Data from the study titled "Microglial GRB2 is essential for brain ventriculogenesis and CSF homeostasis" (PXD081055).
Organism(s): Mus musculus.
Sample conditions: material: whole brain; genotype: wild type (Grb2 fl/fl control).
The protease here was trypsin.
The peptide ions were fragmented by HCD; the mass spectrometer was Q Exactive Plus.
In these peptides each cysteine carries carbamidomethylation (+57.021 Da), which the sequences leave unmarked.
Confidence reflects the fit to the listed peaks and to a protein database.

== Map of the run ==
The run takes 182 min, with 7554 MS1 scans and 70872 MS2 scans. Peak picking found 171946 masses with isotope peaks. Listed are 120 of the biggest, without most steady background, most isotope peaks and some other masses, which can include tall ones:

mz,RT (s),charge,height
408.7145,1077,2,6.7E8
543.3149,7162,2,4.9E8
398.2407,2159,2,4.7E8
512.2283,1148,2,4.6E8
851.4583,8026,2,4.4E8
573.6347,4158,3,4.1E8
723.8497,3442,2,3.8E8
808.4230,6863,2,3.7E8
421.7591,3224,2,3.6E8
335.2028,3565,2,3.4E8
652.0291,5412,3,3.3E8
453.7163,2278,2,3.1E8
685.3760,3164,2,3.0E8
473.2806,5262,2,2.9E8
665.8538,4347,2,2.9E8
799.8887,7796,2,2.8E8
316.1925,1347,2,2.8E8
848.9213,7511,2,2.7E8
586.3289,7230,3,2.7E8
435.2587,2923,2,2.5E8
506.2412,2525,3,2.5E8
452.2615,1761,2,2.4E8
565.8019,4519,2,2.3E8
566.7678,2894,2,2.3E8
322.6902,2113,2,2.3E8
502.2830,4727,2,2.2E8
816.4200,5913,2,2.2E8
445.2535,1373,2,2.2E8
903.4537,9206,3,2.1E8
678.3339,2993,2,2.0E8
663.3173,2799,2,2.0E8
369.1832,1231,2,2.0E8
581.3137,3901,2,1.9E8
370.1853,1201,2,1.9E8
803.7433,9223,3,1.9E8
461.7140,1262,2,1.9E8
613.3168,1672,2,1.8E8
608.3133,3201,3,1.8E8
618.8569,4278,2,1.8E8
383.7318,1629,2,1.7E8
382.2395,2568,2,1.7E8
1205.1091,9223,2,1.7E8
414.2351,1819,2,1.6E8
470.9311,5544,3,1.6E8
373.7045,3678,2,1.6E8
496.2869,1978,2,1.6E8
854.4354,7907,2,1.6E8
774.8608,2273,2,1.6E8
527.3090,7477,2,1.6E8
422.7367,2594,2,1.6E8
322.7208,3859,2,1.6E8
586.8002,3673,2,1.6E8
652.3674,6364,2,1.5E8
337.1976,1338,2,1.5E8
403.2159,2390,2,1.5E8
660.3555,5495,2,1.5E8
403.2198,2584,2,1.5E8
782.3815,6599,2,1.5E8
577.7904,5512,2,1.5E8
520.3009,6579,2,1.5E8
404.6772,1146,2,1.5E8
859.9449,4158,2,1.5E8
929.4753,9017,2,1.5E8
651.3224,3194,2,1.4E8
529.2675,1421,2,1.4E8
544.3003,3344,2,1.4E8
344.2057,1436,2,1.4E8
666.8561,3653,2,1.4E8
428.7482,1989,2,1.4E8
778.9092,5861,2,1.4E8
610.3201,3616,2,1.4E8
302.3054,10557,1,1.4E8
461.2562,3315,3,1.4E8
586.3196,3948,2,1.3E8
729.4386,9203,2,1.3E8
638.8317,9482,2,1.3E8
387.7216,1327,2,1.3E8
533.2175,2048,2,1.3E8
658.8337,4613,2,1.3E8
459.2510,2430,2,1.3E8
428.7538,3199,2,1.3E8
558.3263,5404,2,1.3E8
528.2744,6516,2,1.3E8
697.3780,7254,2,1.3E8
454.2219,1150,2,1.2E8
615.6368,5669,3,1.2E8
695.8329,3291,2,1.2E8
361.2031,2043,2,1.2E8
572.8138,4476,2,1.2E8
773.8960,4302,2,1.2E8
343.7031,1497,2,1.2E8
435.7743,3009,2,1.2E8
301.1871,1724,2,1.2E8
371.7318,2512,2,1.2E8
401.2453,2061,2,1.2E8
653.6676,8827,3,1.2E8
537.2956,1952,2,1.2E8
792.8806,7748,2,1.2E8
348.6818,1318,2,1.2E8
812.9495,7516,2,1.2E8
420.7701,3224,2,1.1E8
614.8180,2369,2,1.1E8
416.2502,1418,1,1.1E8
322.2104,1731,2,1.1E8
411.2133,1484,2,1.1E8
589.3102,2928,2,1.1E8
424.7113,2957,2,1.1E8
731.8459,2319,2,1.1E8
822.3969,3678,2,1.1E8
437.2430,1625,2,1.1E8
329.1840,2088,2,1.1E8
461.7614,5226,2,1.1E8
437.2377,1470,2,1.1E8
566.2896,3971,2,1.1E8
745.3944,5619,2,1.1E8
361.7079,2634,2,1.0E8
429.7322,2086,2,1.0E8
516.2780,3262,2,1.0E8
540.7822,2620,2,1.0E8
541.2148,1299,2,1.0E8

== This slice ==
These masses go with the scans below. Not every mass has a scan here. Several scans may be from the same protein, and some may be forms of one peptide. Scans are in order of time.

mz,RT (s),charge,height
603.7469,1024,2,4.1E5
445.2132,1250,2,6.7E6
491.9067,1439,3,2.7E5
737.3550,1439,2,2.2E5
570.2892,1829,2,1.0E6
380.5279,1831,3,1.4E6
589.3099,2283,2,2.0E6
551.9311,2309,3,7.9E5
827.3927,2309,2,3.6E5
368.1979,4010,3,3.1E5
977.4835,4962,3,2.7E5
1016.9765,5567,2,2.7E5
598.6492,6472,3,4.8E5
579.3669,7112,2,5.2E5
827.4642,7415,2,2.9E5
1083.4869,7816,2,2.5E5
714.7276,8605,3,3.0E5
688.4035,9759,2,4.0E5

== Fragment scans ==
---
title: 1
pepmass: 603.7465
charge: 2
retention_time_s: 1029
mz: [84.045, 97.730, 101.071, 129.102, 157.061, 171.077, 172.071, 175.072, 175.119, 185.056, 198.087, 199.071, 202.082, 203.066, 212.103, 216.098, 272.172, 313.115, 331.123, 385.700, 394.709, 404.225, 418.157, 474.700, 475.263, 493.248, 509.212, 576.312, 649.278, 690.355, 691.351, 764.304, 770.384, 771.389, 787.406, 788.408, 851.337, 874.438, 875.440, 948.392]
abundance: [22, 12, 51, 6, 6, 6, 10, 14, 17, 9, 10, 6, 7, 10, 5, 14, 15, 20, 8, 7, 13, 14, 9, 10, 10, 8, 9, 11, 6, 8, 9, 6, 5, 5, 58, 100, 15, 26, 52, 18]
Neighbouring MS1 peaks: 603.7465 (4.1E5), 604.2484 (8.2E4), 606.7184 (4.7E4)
Sequence: GNSPSDESEER
Assignment confidence: probable
Lower-ranked matches: none
Interpreted peaks:
ion	m/z
y1	175.119
y5	649.278
y6	764.304
y7	851.337
y8	948.392
y8²⁺	474.700
b2	172.071
y9-H2O²⁺	509.212
immonium E-H2O	84.045
Another precursor seems to contribute: DSQSPNTATQR [z=2] - b2 203.066, b3 331.123, y3 404.225, b4 418.157, y4 475.263, y5 576.312, y6 690.355, y7 787.406, y8 874.438

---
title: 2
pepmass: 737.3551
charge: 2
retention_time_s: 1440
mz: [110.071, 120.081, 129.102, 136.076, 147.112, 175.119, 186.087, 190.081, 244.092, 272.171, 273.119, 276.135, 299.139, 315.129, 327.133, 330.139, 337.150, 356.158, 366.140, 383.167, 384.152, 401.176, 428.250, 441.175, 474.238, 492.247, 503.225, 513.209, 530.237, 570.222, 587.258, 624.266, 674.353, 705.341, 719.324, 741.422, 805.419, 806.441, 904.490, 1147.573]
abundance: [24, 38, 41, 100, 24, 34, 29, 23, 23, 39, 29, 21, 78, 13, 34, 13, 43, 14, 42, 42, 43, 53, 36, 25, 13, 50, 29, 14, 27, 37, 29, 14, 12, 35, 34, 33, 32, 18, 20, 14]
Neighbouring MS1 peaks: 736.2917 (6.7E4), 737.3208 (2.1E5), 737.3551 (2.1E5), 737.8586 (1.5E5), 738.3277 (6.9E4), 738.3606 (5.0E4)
Sequence: YYNEVGQKPTM[+15.9949]K
Assignment confidence: secure
Lower-ranked matches: none
Interpreted peaks:
ion	m/z
y1	147.112
y4	492.247
y7	805.419
y8	904.490
y10	1147.573
b2	327.133
b3	441.175
b4	570.222
y1-H2O	129.102
y2-H2O	276.135
y4-CH4SO	428.250
y4-H2O	474.238
y7-CH4SO	741.422
a2	299.139
immonium Y	136.076

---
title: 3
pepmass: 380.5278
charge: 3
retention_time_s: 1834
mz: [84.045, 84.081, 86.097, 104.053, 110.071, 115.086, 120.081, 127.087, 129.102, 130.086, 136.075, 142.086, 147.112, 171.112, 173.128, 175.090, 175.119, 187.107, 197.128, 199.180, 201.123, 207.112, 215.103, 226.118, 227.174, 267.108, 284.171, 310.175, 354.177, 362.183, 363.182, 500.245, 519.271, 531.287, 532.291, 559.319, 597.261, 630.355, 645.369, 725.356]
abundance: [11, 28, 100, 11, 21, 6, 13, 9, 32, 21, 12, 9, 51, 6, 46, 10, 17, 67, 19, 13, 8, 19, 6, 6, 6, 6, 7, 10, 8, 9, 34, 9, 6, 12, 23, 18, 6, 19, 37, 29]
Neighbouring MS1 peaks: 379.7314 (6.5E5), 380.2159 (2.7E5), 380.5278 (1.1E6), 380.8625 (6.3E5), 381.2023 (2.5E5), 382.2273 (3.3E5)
Sequence: DVSLPQSEHK
Assignment confidence: secure
Lower-ranked matches: none
Interpreted peaks:
ion	m/z
y1	147.112
y2	284.171
y3²⁺	207.112
y4	500.245
y6	725.356
y6²⁺	363.182
b2	215.103
y1-H2O	129.102
y1-NH3	130.086
y6-H2O²⁺	354.177
a2	187.107
int. SL-CO	173.128
int. SL	201.123
int. PQ	226.118
int. EH	267.108
immonium E-H2O	84.045
immonium K-NH3	84.081
immonium L/I	86.097
immonium H	110.071

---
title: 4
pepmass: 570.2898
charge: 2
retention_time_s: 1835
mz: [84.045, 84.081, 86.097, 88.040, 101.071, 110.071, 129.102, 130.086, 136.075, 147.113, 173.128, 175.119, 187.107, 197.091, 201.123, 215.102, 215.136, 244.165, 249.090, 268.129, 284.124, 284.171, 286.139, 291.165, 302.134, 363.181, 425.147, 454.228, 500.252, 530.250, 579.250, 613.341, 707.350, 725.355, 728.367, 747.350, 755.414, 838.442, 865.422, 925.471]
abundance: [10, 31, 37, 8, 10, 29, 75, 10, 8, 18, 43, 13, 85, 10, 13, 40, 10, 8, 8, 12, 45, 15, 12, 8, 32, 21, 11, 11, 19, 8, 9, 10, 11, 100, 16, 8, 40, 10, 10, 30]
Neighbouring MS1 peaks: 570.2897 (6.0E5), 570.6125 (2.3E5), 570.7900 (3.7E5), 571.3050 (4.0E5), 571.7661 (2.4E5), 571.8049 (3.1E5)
Same neutral mass as scan 3, at another charge and at about the same time. Recurring here: scan 3's b2, y1, y2, y6 and y6²⁺.
Sequence: DVSLPQSEHK
Assignment confidence: secure
Lower-ranked matches: none
Interpreted peaks:
ion	m/z
y1	147.113
y2	284.171
y6	725.355
y6²⁺	363.181
y7	838.442
y8	925.471
b2	215.102
b3	302.134
y1-H2O	129.102
y1-NH3	130.086
y6-H2O	707.350
b2-H2O	197.091
b3-H2O	284.124
a1	88.040
a2	187.107
int. SL-CO	173.128
int. SL	201.123
int. PQSEH	579.250
immonium E-H2O	84.045
immonium K-NH3	84.081
immonium L/I	86.097
immonium Q	101.071
immonium H	110.071

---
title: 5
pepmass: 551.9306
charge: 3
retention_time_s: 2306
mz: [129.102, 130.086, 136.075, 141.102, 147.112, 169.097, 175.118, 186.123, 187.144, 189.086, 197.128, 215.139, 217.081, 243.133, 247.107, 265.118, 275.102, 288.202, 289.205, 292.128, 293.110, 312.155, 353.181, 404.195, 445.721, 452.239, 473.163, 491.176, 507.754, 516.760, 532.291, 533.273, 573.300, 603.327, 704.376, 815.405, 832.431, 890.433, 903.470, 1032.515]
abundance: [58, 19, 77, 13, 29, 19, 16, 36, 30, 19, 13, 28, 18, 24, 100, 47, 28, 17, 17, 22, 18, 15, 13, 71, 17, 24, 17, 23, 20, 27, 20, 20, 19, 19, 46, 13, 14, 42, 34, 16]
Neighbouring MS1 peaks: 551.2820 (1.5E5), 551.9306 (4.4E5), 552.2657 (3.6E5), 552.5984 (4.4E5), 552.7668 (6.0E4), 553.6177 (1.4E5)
Sequence: EYDTLEAQTAKPCK
Assignment confidence: secure
Lower-ranked matches: none
Interpreted peaks:
ion	m/z
y1	147.112
y3	404.195
y4	532.291
y5	603.327
y6	704.376
y7	832.431
y8	903.470
y8²⁺	452.239
y9	1032.515
y9²⁺	516.760
y10²⁺	573.300
b2	293.110
y1-H2O	129.102
y1-NH3	130.086
y7-NH3	815.405
y9-H2O²⁺	507.754
b2-H2O	275.102
b4-H2O	491.176
a2	265.118
int. TL-CO	187.144
int. DT-CO	189.086
int. TL-H2O	197.128
int. TL	215.139
int. DT	217.081
int. LE	243.133
immonium Y	136.075

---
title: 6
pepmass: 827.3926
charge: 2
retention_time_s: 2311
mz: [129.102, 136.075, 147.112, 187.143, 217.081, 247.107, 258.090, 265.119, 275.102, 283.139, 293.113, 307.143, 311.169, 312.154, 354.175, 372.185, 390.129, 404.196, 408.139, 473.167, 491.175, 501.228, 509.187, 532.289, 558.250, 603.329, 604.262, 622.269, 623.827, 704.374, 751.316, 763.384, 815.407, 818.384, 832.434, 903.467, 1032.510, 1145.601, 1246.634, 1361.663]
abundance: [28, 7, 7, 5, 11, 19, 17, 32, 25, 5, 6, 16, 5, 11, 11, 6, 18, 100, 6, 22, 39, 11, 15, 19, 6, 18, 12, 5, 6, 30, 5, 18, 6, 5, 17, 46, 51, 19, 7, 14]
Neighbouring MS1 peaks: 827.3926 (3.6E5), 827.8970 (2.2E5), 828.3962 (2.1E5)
Same neutral mass as scan 5, at another charge and at about the same time. Recurring here: that scan's y1, y3, y4, y5, y6, y7, y8 and y9.
Sequence: EYDTLEAQTAKPCK
Assignment confidence: secure
Lower-ranked matches: none
Interpreted peaks:
ion	m/z
y1	147.112
y2	307.143
y3	404.196
y4	532.289
y5	603.329
y6	704.374
y7	832.434
y8	903.467
y9	1032.510
y10	1145.601
y11	1246.634
y11²⁺	623.827
y12	1361.663
b2	293.113
b3	408.139
b4	509.187
b5	622.269
b6	751.316
y1-H2O	129.102
y7-NH3	815.407
b2-H2O	275.102
b3-H2O	390.129
b4-H2O	491.175
b5-H2O	604.262
a2	265.119
prec-H2O²⁺	818.384
int. DT	217.081
int. PC	258.090
int. AQTA	372.185
immonium Y	136.075

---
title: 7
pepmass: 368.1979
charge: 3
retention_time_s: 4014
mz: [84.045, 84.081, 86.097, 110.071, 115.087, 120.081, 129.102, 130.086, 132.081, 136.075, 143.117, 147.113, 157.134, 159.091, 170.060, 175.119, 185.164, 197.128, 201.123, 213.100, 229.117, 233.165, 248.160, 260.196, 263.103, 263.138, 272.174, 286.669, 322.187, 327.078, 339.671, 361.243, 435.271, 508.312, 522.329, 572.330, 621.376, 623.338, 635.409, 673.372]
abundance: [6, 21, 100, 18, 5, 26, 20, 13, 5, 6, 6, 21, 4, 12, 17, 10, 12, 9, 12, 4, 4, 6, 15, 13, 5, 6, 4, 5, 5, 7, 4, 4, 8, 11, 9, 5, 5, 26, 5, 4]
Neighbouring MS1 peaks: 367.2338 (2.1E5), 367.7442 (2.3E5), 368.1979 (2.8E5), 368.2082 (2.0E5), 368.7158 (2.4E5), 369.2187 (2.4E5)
Sequence: WAATTHIFR
Assignment confidence: probable
Lower-ranked matches: none
Interpreted peaks:
ion	m/z
y1	175.119
y2	322.187
y3	435.271
y4	572.330
y4²⁺	286.669
y5	673.372
immonium L/I	86.097
immonium H	110.071
immonium F	120.081
immonium W	159.091

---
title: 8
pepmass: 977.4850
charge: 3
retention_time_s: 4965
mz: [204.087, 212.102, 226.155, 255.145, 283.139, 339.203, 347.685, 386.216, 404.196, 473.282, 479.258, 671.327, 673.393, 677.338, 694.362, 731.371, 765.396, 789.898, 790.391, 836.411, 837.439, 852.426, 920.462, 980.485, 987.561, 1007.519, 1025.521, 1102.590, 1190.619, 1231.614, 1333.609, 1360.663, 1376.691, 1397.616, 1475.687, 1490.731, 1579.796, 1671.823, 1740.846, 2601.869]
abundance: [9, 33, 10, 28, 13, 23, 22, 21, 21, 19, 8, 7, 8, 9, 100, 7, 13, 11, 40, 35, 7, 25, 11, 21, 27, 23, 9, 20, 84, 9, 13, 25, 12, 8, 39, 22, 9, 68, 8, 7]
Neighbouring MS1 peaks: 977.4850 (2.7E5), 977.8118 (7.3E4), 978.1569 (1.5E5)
Sequence: ANGNPKPTVQWM[+15.9949]VNGEPLQSAPPNPNR selected as M+1
Assignment confidence: probable
Lower-ranked matches: none
Interpreted peaks:
ion	m/z
y3	386.216
y6	694.362
y6²⁺	347.685
y7	765.396
y8	852.426
y9	980.485
y11	1190.619
y13	1376.691
y14	1490.731
b10	1007.519
y6-NH3	677.338
b6-NH3²⁺	283.139
int. NP	212.102
int. PK	226.155
int. PLQ	339.203

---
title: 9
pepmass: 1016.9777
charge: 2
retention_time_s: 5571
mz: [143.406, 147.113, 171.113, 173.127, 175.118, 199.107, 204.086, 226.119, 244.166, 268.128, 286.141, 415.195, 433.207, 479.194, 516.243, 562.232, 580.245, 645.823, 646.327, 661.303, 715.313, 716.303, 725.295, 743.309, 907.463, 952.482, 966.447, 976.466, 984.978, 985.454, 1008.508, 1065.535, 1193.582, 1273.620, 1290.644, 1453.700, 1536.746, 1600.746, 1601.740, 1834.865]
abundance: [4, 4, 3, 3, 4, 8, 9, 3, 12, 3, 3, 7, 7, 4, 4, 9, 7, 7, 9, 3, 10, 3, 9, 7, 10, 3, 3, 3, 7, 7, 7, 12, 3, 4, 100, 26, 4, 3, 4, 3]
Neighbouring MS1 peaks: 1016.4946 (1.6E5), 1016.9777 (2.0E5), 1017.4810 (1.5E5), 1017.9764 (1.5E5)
Sequence: TPSFM[+15.9949]YPQGTSSSQMVLR
Assignment confidence: secure
Lower-ranked matches: none
Interpreted peaks:
ion	m/z
y1	175.118
y8	907.463
y9	1008.508
y10	1065.535
y11	1193.582
y12	1290.644
y12²⁺	645.823
y13	1453.700
y14	1600.746
y16	1834.865
y17²⁺	966.447
b2	199.107
b3	286.141
b4	433.207
b5	580.245
b6	743.309
y12-NH3	1273.620
y14-CH4SO	1536.746
b3-H2O	268.128
b4-H2O	415.195
b5-CH4SO	516.243
b5-H2O	562.232
b6-H2O	725.295
a2	171.113
a6	715.313
prec-CH4SO²⁺	984.978
int. PQ	226.119
int. PSFM[+15.9949]	479.194
y12²⁺ 13C	646.327
y14 13C	1601.740

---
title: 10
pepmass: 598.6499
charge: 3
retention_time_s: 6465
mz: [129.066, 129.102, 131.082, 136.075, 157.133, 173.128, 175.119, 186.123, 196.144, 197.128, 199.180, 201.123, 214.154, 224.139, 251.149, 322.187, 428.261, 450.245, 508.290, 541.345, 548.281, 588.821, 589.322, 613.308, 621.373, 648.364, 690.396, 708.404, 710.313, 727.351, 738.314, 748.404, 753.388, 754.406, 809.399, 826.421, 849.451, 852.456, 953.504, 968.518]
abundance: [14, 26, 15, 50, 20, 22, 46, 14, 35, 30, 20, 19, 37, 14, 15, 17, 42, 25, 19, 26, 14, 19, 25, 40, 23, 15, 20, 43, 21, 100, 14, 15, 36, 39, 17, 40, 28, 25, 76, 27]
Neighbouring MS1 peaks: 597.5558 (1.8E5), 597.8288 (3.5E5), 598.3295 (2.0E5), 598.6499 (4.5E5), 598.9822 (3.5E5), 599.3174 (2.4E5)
Sequence: SAVLHLSPYVNYQFR
Assignment confidence: secure
Lower-ranked matches: none
Interpreted peaks:
ion	m/z
y1	175.119
y2	322.187
y3	450.245
y4	613.308
y5	727.351
y6	826.421
b5	508.290
b6	621.373
b7	708.404
b9	968.518
y6-NH3	809.399
b7-H2O	690.396
a2	131.082
int. LS-CO	173.128
int. LS	201.123
int. LH	251.149
immonium Y	136.075

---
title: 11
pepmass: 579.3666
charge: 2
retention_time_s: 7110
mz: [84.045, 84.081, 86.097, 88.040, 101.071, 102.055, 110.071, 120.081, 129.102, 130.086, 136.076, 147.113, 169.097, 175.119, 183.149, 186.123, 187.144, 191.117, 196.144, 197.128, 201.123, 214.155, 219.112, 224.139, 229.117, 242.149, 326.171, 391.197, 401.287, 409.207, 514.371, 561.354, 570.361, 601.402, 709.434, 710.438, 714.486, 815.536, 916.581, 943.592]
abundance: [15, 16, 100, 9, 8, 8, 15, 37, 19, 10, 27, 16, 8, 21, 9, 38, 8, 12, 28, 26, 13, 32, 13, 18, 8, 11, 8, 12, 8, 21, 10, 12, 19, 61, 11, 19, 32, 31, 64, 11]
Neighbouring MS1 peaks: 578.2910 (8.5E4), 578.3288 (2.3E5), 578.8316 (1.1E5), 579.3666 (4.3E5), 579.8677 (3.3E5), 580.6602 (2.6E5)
Sequence: QLTTISLIIR
Assignment confidence: secure
Lower-ranked matches: none
Interpreted peaks:
ion	m/z
y1	175.119
y3	401.287
y4	514.371
y5	601.402
y6	714.486
y7	815.536
y8	916.581
b2	242.149
b2-H2O	224.139
b3-NH3	326.171
a1	101.071
a2	214.155
prec-H2O²⁺	570.361
int. IS	201.123
immonium Q-NH3	84.045
immonium L/I	86.097

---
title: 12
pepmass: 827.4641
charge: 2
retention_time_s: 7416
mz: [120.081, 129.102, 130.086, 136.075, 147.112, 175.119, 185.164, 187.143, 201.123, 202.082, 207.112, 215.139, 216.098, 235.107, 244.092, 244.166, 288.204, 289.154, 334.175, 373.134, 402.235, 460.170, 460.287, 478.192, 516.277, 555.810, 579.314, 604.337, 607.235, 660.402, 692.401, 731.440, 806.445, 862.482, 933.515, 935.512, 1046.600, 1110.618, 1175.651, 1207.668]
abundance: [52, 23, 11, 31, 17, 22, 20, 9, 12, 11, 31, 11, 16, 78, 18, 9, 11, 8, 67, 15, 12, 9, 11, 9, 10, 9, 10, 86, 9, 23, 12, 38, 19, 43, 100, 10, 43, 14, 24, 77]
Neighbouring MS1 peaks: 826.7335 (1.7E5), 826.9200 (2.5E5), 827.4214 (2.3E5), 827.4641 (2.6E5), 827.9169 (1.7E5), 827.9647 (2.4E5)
Sequence: SFVIPPAELAINPSAK
Assignment confidence: probable
Lower-ranked matches: none
Interpreted peaks:
ion	m/z
y1	147.112
y4	402.235
y5	516.277
y11	1110.618
y11²⁺	555.810
y12	1207.668
y12²⁺	604.337
b2	235.107
b3	334.175
y1-H2O	129.102
y1-NH3	130.086
y2-NH3	201.123
a2	207.112
int. PPAELA	579.314
immonium F	120.081
Another precursor seems to contribute: FSNEEIAMATVTALR [z=2] - y1 175.119, y2 288.204, y4 460.287, b4 478.192, b5 607.235, y6 660.402, y7 731.440, y8 862.482, y9 933.515, y10 1046.600

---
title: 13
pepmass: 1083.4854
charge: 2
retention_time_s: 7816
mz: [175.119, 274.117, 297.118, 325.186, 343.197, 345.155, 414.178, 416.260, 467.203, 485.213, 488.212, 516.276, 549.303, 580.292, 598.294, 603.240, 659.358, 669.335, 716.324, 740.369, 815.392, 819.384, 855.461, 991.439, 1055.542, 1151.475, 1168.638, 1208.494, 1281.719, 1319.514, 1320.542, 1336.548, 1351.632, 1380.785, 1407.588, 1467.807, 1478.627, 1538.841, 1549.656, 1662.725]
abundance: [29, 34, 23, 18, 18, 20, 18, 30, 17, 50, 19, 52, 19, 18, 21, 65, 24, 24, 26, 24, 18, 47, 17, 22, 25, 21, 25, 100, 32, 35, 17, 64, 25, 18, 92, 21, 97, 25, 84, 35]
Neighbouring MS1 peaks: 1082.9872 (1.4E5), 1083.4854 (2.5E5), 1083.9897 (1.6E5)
Sequence: SWASALAAAQGCGDCGWGLAR selected as M+1
Assignment confidence: secure
Lower-ranked matches: none
Interpreted peaks:
ion	m/z
y1	175.119
y4	416.260
y6	659.358
y7	819.384
y9	991.439
y10	1151.475
y11	1208.494
y12	1336.548
y13	1407.588
y14	1478.627
y15	1549.656
y16	1662.725
b2	274.117
b3	345.155
y12-NH3	1319.514
b4-H2O	414.178
b5-H2O	485.213
b6-H2O	598.294
b7-H2O	669.335
b8-H2O	740.369
int. ASAL	343.197

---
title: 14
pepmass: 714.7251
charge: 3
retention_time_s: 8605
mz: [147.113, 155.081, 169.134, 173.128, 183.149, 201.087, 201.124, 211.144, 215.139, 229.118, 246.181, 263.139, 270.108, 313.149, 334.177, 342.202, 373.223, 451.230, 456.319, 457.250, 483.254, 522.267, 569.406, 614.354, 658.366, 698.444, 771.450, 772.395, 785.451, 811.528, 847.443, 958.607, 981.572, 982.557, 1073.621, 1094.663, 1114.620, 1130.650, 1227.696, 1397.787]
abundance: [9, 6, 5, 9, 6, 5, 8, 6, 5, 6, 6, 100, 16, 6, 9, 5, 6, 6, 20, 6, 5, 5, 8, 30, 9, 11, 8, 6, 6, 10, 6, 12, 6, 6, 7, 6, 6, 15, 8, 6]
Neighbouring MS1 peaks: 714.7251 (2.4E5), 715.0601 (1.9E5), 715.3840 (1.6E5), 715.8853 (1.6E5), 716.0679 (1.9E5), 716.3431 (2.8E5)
Sequence: LPFKPTTPVIM[+15.9949]VGPGTGVAPF
Assignment confidence: probable
Lower-ranked matches: none
Interpreted peaks:
ion	m/z
y2	263.139
y3	334.177
b2	211.144
b7	785.451
b9	981.572
b10	1094.663
b13	1397.787
a2	183.149
int. GPGT	313.149
int. PFK	373.223
int. PVIM[+15.9949]	457.250
int. PGTGVA	483.254

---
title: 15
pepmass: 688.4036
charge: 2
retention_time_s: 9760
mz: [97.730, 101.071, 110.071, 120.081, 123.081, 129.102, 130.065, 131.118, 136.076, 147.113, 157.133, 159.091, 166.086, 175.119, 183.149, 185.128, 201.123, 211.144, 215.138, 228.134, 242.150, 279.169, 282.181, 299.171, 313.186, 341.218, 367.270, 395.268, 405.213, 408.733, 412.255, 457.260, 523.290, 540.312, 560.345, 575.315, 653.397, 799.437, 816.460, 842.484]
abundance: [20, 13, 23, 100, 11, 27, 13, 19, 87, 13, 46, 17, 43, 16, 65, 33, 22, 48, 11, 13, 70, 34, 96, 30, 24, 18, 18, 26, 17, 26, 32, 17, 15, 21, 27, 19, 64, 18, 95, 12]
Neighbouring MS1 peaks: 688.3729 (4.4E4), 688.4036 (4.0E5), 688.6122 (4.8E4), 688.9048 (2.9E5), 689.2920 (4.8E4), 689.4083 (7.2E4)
Sequence: no confident match

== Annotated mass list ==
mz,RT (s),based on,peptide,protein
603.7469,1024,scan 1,GNSPSDESEER,Astn1
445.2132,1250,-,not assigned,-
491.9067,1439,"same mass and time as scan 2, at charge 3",YYNEVGQKPTM[+15.9949]K,Fech
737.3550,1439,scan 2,YYNEVGQKPTM[+15.9949]K,Fech
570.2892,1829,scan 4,DVSLPQSEHK,Gdap1l1
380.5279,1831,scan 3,DVSLPQSEHK,Gdap1l1
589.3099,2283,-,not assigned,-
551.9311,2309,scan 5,EYDTLEAQTAKPCK,Cers1
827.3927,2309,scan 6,EYDTLEAQTAKPCK,Cers1
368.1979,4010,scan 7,WAATTHIFR,Cers1
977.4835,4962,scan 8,ANGNPKPTVQWM[+15.9949]VNGEPLQSAPPNPNR selected as M+1,Nfasc
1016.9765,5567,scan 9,TPSFM[+15.9949]YPQGTSSSQMVLR,Nfasc
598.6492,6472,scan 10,SAVLHLSPYVNYQFR,Nfasc
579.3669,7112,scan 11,QLTTISLIIR,Astn1
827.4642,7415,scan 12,SFVIPPAELAINPSAK,Astn1
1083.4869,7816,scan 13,SWASALAAAQGCGDCGWGLAR selected as M+1,Cers1
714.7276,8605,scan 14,LPFKPTTPVIM[+15.9949]VGPGTGVAPF,Por
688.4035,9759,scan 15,not assigned,-

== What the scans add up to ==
- Scans 1, 11 and 12: 3 peptides of Astrotactin-1 (Astn1, Q61137). These scans cover residues 557-572, 899-909 and 1111-1120 of its 1302 residues.
- Scans 5, 6, 7 and 13: 3 peptides of Ceramide synthase 1 (Cers1, P27545). These scans cover residues 26-46, 75-83 and 322-335 of its 350 residues.
- Scans 8, 9 and 10: 3 peptides of Neurofascin (Nfasc, Q810U3). These scans cover residues 243-260, 360-386 and 687-701 of its 1240 residues.